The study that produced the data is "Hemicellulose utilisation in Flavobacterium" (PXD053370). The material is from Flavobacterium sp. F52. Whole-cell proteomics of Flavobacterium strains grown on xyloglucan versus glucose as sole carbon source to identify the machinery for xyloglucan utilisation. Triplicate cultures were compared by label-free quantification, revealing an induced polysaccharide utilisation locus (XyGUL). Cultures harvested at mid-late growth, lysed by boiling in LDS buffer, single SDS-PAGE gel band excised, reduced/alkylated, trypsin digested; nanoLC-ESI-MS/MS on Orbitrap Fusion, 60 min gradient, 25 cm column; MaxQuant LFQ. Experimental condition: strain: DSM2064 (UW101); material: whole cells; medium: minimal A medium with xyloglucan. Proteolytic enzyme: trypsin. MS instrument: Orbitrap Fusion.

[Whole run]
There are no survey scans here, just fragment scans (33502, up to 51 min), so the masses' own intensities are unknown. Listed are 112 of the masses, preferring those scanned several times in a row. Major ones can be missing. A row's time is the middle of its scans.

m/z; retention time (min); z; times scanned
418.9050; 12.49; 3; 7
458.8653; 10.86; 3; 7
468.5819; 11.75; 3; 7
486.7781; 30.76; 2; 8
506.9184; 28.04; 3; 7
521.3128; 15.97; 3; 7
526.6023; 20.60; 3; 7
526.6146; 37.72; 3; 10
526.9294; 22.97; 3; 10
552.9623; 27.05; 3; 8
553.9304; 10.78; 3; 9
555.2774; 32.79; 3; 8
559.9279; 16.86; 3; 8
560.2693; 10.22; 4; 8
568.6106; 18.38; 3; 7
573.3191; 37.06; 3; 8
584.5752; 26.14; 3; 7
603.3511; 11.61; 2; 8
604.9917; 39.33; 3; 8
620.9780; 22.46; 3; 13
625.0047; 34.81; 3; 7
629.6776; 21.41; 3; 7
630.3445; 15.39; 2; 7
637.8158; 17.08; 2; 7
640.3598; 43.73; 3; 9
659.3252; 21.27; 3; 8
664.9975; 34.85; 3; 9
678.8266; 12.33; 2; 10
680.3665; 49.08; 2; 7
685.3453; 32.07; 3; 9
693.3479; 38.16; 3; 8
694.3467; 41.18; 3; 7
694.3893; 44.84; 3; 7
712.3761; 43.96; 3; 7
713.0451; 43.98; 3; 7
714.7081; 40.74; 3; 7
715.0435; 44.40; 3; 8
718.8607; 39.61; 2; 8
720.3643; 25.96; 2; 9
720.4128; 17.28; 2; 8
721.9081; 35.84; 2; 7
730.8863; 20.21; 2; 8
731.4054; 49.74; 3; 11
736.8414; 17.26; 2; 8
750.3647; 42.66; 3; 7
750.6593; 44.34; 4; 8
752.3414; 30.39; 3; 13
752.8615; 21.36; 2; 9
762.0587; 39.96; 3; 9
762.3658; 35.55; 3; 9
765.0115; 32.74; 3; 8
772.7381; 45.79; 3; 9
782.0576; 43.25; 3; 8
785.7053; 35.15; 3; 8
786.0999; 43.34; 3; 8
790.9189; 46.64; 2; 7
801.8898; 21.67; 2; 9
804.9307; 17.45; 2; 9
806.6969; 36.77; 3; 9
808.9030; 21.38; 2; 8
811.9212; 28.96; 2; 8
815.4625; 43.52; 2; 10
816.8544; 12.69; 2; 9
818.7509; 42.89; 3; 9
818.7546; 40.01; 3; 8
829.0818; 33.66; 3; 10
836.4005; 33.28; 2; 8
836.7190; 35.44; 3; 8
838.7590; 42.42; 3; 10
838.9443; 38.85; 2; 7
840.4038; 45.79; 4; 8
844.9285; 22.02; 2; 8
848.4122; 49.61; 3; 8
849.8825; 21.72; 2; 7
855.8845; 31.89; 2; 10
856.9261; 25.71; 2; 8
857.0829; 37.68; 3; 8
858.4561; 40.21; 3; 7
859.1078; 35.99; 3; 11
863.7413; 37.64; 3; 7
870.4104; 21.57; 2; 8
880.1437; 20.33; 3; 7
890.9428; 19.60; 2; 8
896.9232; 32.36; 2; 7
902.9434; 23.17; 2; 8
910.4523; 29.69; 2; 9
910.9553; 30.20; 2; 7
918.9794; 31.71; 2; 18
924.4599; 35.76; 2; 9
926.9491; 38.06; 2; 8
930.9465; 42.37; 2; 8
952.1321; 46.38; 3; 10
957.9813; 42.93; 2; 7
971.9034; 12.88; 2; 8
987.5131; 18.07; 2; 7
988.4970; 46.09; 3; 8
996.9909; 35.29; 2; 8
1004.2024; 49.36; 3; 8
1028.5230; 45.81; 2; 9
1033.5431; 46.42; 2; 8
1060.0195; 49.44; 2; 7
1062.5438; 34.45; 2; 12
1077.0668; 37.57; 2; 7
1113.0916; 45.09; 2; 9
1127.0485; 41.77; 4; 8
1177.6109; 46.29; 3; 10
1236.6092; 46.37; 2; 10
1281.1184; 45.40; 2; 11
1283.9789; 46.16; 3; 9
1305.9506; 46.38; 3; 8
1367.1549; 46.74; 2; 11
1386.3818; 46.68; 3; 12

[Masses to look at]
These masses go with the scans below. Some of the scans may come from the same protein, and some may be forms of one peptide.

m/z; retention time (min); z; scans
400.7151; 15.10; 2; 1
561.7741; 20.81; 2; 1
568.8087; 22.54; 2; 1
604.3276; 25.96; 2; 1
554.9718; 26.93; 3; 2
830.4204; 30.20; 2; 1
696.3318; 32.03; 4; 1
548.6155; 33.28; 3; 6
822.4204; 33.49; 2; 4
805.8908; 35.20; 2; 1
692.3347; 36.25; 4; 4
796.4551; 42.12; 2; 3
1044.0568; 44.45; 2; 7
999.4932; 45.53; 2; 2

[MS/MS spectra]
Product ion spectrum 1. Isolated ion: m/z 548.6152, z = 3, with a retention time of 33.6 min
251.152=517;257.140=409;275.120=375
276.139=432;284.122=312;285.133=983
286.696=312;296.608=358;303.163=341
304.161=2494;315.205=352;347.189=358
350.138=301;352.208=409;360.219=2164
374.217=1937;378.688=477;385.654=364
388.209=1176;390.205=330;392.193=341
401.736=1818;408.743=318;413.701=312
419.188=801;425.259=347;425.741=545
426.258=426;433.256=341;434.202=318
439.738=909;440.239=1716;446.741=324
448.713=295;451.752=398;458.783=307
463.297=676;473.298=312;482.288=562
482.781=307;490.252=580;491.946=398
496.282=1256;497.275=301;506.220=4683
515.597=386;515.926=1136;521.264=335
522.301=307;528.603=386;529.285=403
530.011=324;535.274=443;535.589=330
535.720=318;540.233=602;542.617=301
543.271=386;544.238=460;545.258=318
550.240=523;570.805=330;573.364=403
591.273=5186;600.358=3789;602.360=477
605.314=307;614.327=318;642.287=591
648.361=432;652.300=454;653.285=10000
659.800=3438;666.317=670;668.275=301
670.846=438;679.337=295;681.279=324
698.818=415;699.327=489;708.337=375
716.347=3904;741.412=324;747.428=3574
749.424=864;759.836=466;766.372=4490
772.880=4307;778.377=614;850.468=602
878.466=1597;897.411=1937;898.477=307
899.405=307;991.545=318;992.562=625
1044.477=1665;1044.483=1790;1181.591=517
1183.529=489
Candidate sequences:
  VLIHHFMLFSDER, near certain, 99%
Matched peaks:
y(2): 304.16
y(3): 419.19
y(4): 506.22
y(5): 653.29
y(6): 766.37
y(7): 897.41
y(8): 1044.48
y(9)^2: 591.27
y(10)^2: 659.80
y(11)^2: 716.35
y(12)^2: 772.88
y(12)^3: 515.60
b(4): 463.30
b(5): 600.36
b(6): 747.43
b(6)^2: 374.22
b(7): 878.47
b(7)^2: 439.74
b(8): 991.55
b(8)^2: 496.28
b(11)^2: 670.85
a(7): 850.47
parent-18^3: 542.62
int IH: 251.15
int HF-28: 257.14
int HF: 285.13
int IHH: 388.21
int IHHF: 535.27

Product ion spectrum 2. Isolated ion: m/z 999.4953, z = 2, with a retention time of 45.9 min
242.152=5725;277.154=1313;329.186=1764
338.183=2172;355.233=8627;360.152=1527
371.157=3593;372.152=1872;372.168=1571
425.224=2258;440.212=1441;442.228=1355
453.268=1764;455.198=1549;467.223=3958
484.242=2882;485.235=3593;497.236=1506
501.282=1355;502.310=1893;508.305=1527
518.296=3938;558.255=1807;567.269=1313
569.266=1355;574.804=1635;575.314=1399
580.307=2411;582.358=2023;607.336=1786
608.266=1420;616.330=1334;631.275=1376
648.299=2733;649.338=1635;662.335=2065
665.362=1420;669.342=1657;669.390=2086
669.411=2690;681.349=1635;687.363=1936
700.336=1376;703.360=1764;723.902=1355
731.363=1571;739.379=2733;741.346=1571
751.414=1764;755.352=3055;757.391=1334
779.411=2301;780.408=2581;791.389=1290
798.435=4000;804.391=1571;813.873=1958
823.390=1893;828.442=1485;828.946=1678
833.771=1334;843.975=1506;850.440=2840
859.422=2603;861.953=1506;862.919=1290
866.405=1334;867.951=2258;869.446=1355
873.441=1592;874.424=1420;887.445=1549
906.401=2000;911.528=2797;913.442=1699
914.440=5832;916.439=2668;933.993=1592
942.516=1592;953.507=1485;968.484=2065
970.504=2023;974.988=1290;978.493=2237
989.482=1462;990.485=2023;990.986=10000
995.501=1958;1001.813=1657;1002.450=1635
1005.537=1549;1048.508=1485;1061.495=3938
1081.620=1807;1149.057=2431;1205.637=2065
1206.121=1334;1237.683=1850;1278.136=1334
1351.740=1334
Candidate sequences:
  IQIYFNSAFGNYIEYR, very likely, 90%
Matched peaks:
y(2): 338.18
y(3): 467.22
y(4): 580.31
y(7): 914.44
y(8): 1061.50
b(2): 242.15
b(3): 355.23
b(4): 518.30
b(5): 665.36
b(6): 779.41
y(9)-17^2: 558.26
y(13)-17^2: 813.87
a(6): 751.41
parent-18^2: 990.49
parent-17^2: 990.99

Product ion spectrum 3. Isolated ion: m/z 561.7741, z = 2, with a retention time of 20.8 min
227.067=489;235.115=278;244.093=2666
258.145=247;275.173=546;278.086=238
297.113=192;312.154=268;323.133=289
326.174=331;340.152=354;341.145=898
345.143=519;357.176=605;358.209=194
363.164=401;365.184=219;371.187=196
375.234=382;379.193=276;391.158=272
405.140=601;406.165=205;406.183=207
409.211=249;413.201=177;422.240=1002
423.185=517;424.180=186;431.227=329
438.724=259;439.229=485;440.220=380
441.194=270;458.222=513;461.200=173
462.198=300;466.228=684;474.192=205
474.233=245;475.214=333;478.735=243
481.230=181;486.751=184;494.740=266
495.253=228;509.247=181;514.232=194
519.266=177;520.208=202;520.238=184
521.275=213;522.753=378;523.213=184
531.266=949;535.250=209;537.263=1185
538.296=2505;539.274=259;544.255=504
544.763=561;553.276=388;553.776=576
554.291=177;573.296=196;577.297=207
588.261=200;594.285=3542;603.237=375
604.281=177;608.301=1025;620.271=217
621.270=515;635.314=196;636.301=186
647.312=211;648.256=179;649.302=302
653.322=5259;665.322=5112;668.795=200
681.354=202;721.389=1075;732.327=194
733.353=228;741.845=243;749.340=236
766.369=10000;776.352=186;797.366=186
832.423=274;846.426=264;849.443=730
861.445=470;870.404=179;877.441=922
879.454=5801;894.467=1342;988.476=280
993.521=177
Candidate sequences:
  DQITAGDFQK, toss-up, 50%
  DQLTAGDFQK, toss-up, 50%
Matched peaks, assuming the first:
y(2): 275.17
y(3): 422.24
y(4): 537.26
y(5): 594.29
y(6): 665.32
y(7): 766.37
y(8): 879.45
b(2): 244.09
b(3): 357.18
b(4): 458.22
y(2)-17: 258.15
y(4)-17: 520.24
y(6)-18: 647.31
y(7)-17: 749.34
y(8)-18: 861.45
y(8)-18^2: 431.23
y(9)-18^2: 495.25
b(2)-17: 227.07
b(3)-17: 340.15
b(4)-17: 441.19
int DFQ: 391.16

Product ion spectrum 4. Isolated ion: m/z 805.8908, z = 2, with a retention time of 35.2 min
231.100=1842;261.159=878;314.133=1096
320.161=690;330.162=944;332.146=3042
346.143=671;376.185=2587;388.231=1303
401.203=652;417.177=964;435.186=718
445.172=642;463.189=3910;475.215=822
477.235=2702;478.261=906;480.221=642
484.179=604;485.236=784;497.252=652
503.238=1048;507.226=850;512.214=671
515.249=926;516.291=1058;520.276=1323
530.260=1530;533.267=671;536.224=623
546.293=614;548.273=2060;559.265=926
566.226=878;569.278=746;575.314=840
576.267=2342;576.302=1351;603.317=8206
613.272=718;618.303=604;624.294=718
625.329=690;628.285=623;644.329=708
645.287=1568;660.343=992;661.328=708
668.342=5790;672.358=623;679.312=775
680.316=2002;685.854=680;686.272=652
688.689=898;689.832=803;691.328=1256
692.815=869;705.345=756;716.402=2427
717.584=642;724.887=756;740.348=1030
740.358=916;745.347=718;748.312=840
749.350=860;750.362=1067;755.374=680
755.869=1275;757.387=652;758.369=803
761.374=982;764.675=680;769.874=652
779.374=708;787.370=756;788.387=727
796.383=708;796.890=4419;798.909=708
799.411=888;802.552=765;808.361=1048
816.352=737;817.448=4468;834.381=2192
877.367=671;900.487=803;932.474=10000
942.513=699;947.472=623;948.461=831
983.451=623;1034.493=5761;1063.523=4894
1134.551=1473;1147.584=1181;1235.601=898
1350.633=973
Candidate sequences:
  LFDTAMDTISQGGVR, near certain, 99%
Matched peaks:
y(4): 388.23
y(5): 516.29
y(6): 603.32
y(7): 716.40
y(8): 817.45
y(9): 932.47
y(10): 1063.52
y(11): 1134.55
y(12): 1235.60
y(12)^2: 618.30
y(13): 1350.63
y(14)^2: 749.35
b(2): 261.16
b(3): 376.19
b(4): 477.24
b(5): 548.27
b(6): 679.31
y(11)-17^2: 559.27
y(14)-18^2: 740.35
b(5)-18: 530.26
b(8)-18: 877.37
a(5): 520.28
parent-18^2: 796.89
int DTI: 330.16
int FDTA: 435.19
Probably mixed in: TETMISLEESINDK (2+, m/z 805.38): b(3) 332.15, b(5) 576.27, y(7) 834.38, y(9) 1034.49, y(10) 1147.58

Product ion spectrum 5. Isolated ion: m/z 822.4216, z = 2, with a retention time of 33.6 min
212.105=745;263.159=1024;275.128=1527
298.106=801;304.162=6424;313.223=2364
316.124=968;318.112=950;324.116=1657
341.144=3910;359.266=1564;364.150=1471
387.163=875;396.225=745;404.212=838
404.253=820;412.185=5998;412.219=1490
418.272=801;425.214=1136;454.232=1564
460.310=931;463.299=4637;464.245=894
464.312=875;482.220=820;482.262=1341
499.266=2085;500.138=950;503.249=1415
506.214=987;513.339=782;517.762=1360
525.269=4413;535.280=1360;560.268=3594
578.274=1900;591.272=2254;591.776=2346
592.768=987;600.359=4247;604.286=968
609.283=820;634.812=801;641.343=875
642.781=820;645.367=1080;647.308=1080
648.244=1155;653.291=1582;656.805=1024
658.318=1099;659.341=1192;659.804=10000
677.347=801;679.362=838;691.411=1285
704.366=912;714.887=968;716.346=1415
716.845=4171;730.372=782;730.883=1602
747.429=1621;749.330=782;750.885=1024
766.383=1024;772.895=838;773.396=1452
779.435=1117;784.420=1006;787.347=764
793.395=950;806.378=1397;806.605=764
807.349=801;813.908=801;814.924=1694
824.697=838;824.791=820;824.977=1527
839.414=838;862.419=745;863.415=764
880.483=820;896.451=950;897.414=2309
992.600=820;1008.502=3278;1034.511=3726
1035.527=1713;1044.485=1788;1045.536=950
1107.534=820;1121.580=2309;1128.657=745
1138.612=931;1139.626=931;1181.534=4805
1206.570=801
The same neutral mass as scan 1, at another charge and at about the same time. Shared peaks include scan 1's y(5), y(6), y(7), y(8), y(9)^2, y(10)^2, y(11)^2 and y(12)^2.
Candidate sequences:
  VLIHHFMLFSDER, near certain, 99%
Matched peaks:
y(2): 304.16
y(4): 506.21
y(5): 653.29
y(6): 766.38
y(7): 897.41
y(8): 1044.49
y(9): 1181.53
y(9)^2: 591.27
y(10)^2: 659.80
y(11)^2: 716.35
y(12)^2: 772.90
b(4): 463.30
b(5): 600.36
b(6): 747.43
b(9): 1138.61
parent-17^2: 813.91
int IHHF: 535.28
y(9)^2 M+1: 591.78
y(12)^2 M+1: 773.40

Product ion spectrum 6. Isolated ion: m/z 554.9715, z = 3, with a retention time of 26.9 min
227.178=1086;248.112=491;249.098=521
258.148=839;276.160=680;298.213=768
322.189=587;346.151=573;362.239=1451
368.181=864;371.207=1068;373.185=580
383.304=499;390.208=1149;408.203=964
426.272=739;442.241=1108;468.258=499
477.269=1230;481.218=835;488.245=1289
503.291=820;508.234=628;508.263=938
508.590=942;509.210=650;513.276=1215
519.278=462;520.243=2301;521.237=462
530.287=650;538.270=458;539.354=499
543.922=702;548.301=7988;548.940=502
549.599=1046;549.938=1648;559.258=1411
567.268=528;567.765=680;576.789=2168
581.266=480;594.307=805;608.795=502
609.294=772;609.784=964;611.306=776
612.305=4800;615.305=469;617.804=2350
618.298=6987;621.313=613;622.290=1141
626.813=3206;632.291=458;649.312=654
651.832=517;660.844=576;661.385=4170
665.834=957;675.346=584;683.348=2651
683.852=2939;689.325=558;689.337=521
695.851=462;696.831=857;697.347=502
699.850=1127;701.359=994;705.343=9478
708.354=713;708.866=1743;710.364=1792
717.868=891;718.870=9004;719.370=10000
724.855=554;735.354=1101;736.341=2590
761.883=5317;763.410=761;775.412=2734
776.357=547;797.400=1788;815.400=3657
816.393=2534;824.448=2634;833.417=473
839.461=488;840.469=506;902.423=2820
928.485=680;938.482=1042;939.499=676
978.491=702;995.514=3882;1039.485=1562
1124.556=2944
Candidate sequences:
  IIALQEGNYIADSKK, near certain, 99%
Matched peaks:
y(3): 362.24
y(4): 477.27
y(5): 548.30
y(6): 661.39
y(7): 824.45
y(8): 938.48
y(9): 995.51
y(10): 1124.56
y(11)^2: 626.81
y(12)^2: 683.35
y(13)^2: 718.87
y(14)^2: 775.41
b(2): 227.18
b(3): 298.21
b(5): 539.35
b(8): 839.46
y(5)-18: 530.29
y(6)-18^2: 322.19
y(9)-17: 978.49
y(11)-18^2: 617.80
y(11)-17^2: 618.30
y(13)-17^2: 710.36
int IALQ: 426.27
y(12)^2 M+1: 683.85
y(13)^2 M+1: 719.37
b(8) M+1: 840.47
Probably mixed in: AALWAIHGYYKDEK (3+, m/z 555.62): b(4) 442.24, y(4) 519.28, y(7) 902.42, y(8) 1039.49

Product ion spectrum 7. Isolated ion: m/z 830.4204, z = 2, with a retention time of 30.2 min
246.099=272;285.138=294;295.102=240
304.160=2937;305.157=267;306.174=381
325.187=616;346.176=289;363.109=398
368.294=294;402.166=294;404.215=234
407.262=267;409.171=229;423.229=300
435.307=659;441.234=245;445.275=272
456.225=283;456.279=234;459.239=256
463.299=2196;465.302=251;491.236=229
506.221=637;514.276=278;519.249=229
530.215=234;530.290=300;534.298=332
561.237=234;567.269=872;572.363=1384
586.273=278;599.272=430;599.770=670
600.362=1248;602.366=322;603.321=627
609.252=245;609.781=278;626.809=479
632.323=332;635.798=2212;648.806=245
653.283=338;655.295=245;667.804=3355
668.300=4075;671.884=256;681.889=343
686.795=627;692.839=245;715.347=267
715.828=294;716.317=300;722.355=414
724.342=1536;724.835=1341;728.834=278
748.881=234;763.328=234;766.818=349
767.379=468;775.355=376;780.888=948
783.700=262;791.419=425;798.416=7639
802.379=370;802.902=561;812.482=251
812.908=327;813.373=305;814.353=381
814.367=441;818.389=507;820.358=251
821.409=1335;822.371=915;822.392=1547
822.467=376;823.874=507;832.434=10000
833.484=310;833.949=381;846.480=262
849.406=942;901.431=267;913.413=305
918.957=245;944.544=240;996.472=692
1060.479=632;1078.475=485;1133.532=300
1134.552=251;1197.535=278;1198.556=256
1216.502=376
Compared with scan 5, the neutral mass is about 16.00 Da heavier. Shared peaks include that scan's b(4), b(5), y(2), y(4) and y(5). Shifted by that mass, divided by the ion's charge: scan 5's y(7) to 913.41, y(8) to 1060.48, y(9) to 1197.54, y(9)^2 to 599.27, y(10)^2 to 667.80.
Candidate sequences:
  VLIHHFM[+15.9949]LFSDER, near certain, 99%
Matched peaks:
y(2): 304.16
y(4): 506.22
y(5): 653.28
y(7): 913.41
y(8): 1060.48
y(9): 1197.54
y(9)^2: 599.27
y(10)^2: 667.80
y(11)^2: 724.34
y(12)^2: 780.89
b(4): 463.30
b(5): 600.36
y(3)-17: 402.17
y(7)-64: 849.41
y(9)-64: 1133.53
y(9)-64^2: 567.27
y(10)-64^2: 635.80
y(11)-18^2: 715.35
y(11)-17^2: 715.83
a(4): 435.31
a(5): 572.36
parent-64^2: 798.42
parent-18^2: 821.41
y(10)^2 M+1: 668.30

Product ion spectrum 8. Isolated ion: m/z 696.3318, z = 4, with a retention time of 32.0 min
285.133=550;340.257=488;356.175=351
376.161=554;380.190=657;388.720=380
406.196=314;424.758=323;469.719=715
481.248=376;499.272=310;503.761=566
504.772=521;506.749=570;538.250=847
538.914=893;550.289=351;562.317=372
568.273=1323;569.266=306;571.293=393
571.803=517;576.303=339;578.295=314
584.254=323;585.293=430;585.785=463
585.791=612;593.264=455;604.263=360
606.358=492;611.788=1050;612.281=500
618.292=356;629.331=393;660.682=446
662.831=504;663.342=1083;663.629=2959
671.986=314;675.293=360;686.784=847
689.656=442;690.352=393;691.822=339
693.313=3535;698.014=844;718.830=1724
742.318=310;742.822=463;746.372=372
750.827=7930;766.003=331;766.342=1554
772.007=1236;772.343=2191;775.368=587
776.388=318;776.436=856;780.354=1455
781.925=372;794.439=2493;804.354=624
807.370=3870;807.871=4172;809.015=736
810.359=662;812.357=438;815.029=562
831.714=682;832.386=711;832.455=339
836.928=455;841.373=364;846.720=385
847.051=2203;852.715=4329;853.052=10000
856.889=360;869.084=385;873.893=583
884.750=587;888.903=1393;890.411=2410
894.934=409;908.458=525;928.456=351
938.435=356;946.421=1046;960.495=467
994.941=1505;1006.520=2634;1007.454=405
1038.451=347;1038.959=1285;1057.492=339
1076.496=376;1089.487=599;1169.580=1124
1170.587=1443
Candidate sequences:
  LILEHTSPDYIDYFHQM[+15.9949]SASDRK, near certain, 99%
Matched peaks:
y(5): 576.30
y(6): 663.34
y(8): 938.44
y(8)^2: 469.72
y(9)^2: 538.25
y(10)^2: 611.79
y(11)^2: 693.31
y(12)^2: 750.83
y(13)^2: 807.37
y(14)^2: 888.90
y(15)^2: 946.42
y(16)^2: 994.94
y(16)^3: 663.63
y(17)^2: 1038.45
y(19)^3: 772.01
y(20)^3: 815.03
y(21)^3: 852.72
y(22)^3: 890.41
b(3): 340.26
b(5): 606.36
b(7): 794.44
b(9): 1006.52
b(9)^2: 503.76
b(10): 1169.58
b(10)^2: 585.29
y(7)-64: 746.37
y(12)-64^2: 718.83
y(12)-17^2: 742.32
y(13)-64^2: 775.37
b(7)-18: 776.44
b(7)-18^2: 388.72
parent-18^4: 691.82
int FH: 285.13
int LEH: 380.19
int PDYID: 604.26
b(10)^2 M+1: 585.79
y(12)-17^2 M+1: 742.82
y(19)^3 M+1: 772.34
y(13)^2 M+1: 807.87
y(21)^3 M+1: 853.05
b(10) M+1: 1170.59

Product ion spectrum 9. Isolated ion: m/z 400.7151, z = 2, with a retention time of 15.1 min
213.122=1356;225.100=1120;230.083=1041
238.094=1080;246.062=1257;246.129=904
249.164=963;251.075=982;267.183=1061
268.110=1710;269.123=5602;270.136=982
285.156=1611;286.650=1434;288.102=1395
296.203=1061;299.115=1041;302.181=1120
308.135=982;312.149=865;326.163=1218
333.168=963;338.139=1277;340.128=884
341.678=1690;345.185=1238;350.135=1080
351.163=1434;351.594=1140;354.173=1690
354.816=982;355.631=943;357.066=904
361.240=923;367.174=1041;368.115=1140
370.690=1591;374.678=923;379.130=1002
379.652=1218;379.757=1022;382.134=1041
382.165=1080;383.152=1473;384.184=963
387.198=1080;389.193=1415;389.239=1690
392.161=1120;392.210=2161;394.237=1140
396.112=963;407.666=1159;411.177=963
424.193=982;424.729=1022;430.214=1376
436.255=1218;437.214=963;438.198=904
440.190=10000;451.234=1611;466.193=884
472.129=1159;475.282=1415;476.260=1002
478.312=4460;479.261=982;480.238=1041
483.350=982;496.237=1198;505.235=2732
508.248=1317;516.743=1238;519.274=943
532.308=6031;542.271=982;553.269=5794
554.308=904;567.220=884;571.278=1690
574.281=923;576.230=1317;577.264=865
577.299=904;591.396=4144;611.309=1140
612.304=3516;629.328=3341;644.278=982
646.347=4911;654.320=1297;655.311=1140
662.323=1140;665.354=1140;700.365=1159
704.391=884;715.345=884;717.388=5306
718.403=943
Candidate sequences:
  NPNNLTK, very likely, 85%
Matched peaks:
y(3): 361.24
y(4): 475.28
b(4): 440.19
b(5): 553.27
b(6): 654.32
y(5)-17^2: 286.65
b(3)-18: 308.14
parent-17^2: 392.21

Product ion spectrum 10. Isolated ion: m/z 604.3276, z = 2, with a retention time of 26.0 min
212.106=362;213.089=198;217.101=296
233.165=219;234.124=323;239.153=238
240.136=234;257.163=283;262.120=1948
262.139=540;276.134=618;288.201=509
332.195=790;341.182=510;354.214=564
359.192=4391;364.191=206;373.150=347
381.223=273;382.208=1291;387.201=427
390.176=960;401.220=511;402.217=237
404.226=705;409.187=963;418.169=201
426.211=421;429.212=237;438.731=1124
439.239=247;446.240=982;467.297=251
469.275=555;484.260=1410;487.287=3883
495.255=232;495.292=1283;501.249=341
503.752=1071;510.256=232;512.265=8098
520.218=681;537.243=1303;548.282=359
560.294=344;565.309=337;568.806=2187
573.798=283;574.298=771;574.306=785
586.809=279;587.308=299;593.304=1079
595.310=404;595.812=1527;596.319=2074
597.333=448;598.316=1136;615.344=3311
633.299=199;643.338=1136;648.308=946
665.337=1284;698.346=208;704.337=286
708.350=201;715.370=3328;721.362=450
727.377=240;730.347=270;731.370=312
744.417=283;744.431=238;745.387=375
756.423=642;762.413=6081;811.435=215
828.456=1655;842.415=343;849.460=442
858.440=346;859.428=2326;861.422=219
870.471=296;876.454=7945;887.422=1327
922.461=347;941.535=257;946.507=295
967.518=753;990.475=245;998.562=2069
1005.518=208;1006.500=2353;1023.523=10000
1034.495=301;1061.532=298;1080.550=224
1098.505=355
Candidate sequences:
  AIFNFQKPDK, near certain, 99%
Matched peaks:
y(2): 262.14
y(3): 359.19
y(4): 487.29
y(5): 615.34
y(6): 762.41
y(7): 876.45
y(7)^2: 438.73
y(8): 1023.52
y(8)^2: 512.27
y(9)^2: 568.81
b(3): 332.20
b(4): 446.24
b(5): 593.30
b(6): 721.36
b(7): 849.46
b(8): 946.51
b(9): 1061.53
y(3)-18: 341.18
y(4)-18: 469.28
y(5)-18: 597.33
y(5)-17: 598.32
y(6)-17: 745.39
y(7)-18: 858.44
y(7)-17: 859.43
y(8)-18: 1005.52
y(8)-17: 1006.50
y(8)-17^2: 503.75
y(9)-17^2: 560.29
b(4)-17: 429.21
b(6)-17: 704.34
a(5): 565.31
parent-17^2: 595.81
int FN-28: 234.12
int FN: 262.12
int FQ: 276.13
int QKP: 354.21
int NFQ: 390.18
int FQK: 404.23
int FNF: 409.19
int FNFQ: 537.24
parent-17^2 M+1: 596.32

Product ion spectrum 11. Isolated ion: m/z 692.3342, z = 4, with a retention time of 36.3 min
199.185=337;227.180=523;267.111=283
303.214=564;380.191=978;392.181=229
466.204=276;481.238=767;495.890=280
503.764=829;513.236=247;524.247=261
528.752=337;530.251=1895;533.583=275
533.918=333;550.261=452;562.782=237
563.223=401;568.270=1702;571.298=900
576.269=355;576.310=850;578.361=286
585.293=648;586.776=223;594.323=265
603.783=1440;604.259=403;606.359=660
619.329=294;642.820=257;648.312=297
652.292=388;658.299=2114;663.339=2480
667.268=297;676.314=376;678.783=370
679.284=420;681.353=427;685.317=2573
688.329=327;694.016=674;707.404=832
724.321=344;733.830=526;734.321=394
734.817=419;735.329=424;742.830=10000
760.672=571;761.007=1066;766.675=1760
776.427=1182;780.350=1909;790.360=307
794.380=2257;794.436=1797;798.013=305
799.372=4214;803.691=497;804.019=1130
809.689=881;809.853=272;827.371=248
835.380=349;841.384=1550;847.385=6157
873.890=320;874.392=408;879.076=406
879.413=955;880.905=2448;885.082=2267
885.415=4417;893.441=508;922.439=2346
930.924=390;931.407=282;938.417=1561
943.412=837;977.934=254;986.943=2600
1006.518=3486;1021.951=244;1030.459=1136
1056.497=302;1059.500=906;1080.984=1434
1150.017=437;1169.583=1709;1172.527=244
Relative to scan 8, this peptide measures about 15.99 Da lighter. Recurring here: scan 8's b(5), b(7), b(9), b(9)^2, b(10), b(10)^2, y(5) and y(6). Shifted by that mass, divided by the ion's charge: scan 8's y(8) to 922.44, y(9)^2 to 530.25, y(10)^2 to 603.78, y(11)^2 to 685.32, y(12)^2 to 742.83.
Candidate sequences:
  LILEHTSPDYIDYFHQMSASDRK, near certain, 99%
Matched peaks:
y(2): 303.21
y(5): 576.31
y(6): 663.34
y(7): 794.38
y(8): 922.44
y(9): 1059.50
y(9)^2: 530.25
y(10)^2: 603.78
y(11)^2: 685.32
y(12)^2: 742.83
y(13)^2: 799.37
y(14)^2: 880.91
y(15)^2: 938.42
y(16)^2: 986.94
y(16)^3: 658.30
y(17)^2: 1030.46
y(18)^2: 1080.98
y(19)^3: 766.68
y(20)^3: 809.69
y(21)^3: 847.39
y(22)^3: 885.08
b(5): 606.36
b(6): 707.40
b(7): 794.44
b(9): 1006.52
b(9)^2: 503.76
b(10): 1169.58
b(10)^2: 585.29
y(11)-18^2: 676.31
y(12)-18^2: 733.83
y(12)-17^2: 734.32
y(13)-18^2: 790.36
y(16)-18^2: 977.93
y(17)-17^2: 1021.95
b(7)-18: 776.43
a(5): 578.36
int LEH: 380.19
int DYI: 392.18
int LEHT: 481.24
int DYFH: 563.22
int PDYID: 604.26
y(12)-17^2 M+1: 734.82
y(22)^3 M+1: 885.42

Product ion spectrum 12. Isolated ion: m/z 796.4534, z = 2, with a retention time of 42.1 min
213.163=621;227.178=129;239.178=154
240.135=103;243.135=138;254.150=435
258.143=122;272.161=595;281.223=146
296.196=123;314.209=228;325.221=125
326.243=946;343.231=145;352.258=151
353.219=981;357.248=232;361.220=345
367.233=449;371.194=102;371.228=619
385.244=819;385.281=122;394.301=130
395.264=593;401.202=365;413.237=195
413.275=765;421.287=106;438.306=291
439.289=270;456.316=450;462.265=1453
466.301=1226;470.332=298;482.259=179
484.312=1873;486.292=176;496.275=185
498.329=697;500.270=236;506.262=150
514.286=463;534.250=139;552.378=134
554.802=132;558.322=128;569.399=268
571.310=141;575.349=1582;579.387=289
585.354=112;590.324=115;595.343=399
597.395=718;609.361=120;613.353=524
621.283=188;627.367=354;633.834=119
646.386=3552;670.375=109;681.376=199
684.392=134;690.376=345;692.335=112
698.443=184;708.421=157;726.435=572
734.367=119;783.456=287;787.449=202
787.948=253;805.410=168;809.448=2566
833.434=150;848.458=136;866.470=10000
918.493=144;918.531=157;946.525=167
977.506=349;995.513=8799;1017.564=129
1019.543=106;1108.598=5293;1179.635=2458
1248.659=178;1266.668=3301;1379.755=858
Candidate sequences:
  VLLSALEGYAITSVR, near certain, 99%
Matched peaks:
y(3): 361.22
y(4): 462.27
y(5): 575.35
y(6): 646.39
y(7): 809.45
y(8): 866.47
y(9): 995.51
y(10): 1108.60
y(10)^2: 554.80
y(11): 1179.64
y(11)^2: 590.32
y(12): 1266.67
y(12)^2: 633.83
y(13): 1379.76
y(13)^2: 690.38
b(2): 213.16
b(3): 326.24
b(4): 413.28
b(5): 484.31
b(6): 597.40
b(7): 726.44
b(8): 783.46
b(9): 946.53
b(10): 1017.56
y(5)-17: 558.32
y(8)-18: 848.46
y(9)-18: 977.51
y(12)-18: 1248.66
y(13)-18^2: 681.38
b(4)-18: 395.26
b(5)-18: 466.30
b(6)-18: 579.39
b(7)-18: 708.42
a(4): 385.28
a(5): 456.32
a(6): 569.40
a(7): 698.44
a(9): 918.53
parent-18^2: 787.45
parent-17^2: 787.95
int LE: 243.14
int LSA-18: 254.15
int LSA: 272.16
int LLS-18: 296.20
int LLS: 314.21
int ALEG: 371.19
int LLSA: 385.24
int SALE: 401.20

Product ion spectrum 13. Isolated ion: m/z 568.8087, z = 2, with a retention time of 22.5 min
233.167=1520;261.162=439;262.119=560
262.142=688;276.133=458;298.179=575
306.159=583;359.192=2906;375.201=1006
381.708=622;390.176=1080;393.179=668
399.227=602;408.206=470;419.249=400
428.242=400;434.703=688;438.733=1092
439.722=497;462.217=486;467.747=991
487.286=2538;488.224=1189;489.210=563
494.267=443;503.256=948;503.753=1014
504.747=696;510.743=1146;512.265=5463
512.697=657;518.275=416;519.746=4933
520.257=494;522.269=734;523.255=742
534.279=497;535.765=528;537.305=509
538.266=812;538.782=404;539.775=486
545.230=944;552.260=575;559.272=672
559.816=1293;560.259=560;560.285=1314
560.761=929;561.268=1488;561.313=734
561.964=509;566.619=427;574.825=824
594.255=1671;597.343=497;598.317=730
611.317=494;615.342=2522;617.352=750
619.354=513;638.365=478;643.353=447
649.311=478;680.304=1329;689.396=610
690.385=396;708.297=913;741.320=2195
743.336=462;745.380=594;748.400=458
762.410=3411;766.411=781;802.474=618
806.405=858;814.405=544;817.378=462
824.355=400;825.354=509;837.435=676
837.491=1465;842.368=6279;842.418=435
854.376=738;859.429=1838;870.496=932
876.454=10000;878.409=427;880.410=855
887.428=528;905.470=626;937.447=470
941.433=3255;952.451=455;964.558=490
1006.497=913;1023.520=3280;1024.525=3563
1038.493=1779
Against scan 10, the neutral mass is about 71.04 Da lighter. The peaks in common include that scan's y(3), y(4), y(5), y(6), y(7), y(7)^2, y(8) and y(8)^2. Shifted by that mass: that scan's b(3) to 261.16 (b(2) here), b(4) to 375.20 (b(3) here), b(5) to 522.27 (b(4) here).
Candidate sequences:
  IFNFQKPDK, near certain, 99%
Matched peaks:
y(2): 262.14
y(3): 359.19
y(4): 487.29
y(5): 615.34
y(6): 762.41
y(6)^2: 381.71
y(7): 876.45
y(7)^2: 438.73
y(8): 1023.52
y(8)^2: 512.27
b(2): 261.16
b(3): 375.20
b(4): 522.27
y(5)-17: 598.32
y(6)-17: 745.38
y(7)-17: 859.43
y(8)-17: 1006.50
y(8)-18^2: 503.26
y(8)-17^2: 503.75
a(2): 233.17
int NFQ: 390.18
y(8) M+1: 1024.53

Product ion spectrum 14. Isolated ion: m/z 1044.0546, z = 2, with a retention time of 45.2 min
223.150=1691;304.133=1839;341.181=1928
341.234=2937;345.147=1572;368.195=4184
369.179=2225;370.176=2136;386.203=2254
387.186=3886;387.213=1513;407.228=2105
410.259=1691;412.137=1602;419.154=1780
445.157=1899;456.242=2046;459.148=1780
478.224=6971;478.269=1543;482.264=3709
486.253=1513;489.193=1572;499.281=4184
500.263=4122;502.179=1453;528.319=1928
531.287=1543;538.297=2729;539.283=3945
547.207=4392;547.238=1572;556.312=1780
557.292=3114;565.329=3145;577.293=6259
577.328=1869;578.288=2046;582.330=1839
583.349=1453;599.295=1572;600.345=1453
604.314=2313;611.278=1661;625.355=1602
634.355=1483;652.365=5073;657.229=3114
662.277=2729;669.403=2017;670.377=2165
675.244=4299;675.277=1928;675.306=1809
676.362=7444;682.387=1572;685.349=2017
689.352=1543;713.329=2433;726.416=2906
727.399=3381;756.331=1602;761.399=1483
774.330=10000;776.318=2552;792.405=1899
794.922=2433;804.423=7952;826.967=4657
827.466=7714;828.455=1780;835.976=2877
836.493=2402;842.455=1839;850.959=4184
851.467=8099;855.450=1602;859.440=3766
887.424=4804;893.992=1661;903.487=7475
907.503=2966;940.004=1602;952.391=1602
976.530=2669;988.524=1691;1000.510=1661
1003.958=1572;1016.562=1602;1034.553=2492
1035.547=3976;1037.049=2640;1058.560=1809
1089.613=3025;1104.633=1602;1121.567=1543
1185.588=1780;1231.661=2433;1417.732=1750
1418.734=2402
Candidate sequences:
  N[+0.9840]ASILGLGEQSIVQVVTDSR, toss-up, 60%
  NASILGLGEQSIVQVVTDSR at M+1, toss-up, 40%
Matched peaks, assuming the first:
y(4): 478.22
y(5): 577.29
y(6): 676.36
y(7): 804.42
y(8): 903.49
y(9): 1016.56
y(11): 1231.66
y(13): 1417.73
y(16)^2: 850.96
y(17)^2: 907.50
b(4): 387.19
b(6): 557.29
b(7): 670.38
b(8): 727.40
y(16)-17^2: 842.46
b(4)-18: 369.18
b(5)-18: 482.26
b(6)-18: 539.28
b(7)-18: 652.37
parent-17^2: 1035.55
y(16)^2 M+1: 851.47
y(13) M+1: 1418.73

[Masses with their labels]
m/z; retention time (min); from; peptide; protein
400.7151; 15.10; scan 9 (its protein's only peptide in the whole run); NPNNLTK; Divergent 4Fe-4S mono-cluster domain-containing protein (A0AAC9CXR5) (rests on one peptide)
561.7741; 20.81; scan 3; DQITAGDFQK (I or L uncertain); rpoA
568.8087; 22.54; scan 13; IFNFQKPDK; rpoA
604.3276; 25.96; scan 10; AIFNFQKPDK; rpoA
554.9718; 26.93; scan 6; IIALQEGNYIADSKK; -
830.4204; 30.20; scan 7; VLIHHFM[+15.9949]LFSDER; rpoA
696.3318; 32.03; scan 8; LILEHTSPDYIDYFHQM[+15.9949]SASDRK; -
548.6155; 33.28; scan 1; VLIHHFMLFSDER; rpoA
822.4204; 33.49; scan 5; VLIHHFMLFSDER; rpoA
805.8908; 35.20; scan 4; LFDTAMDTISQGGVR; Ribonucleoside-diphosphate reductase, alpha chain (A0A444VZE1)
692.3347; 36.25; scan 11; LILEHTSPDYIDYFHQMSASDRK; -
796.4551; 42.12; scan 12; VLLSALEGYAITSVR; rpoA
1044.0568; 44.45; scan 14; N[+0.9840]ASILGLGEQSIVQVVTDSR (uncertain); -
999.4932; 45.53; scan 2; IQIYFNSAFGNYIEYR; -

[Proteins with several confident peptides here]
- Scans 1, 3, 5, 7, 10, 12 and 13: 5 peptides of DNA-directed RNA polymerase subunit alpha (rpoA, A0ABY0LZM3, Flavobacterium anhuiense). These scans cover residues 2-11, 44-58, 108-117 and 220-232 of its 330 residues.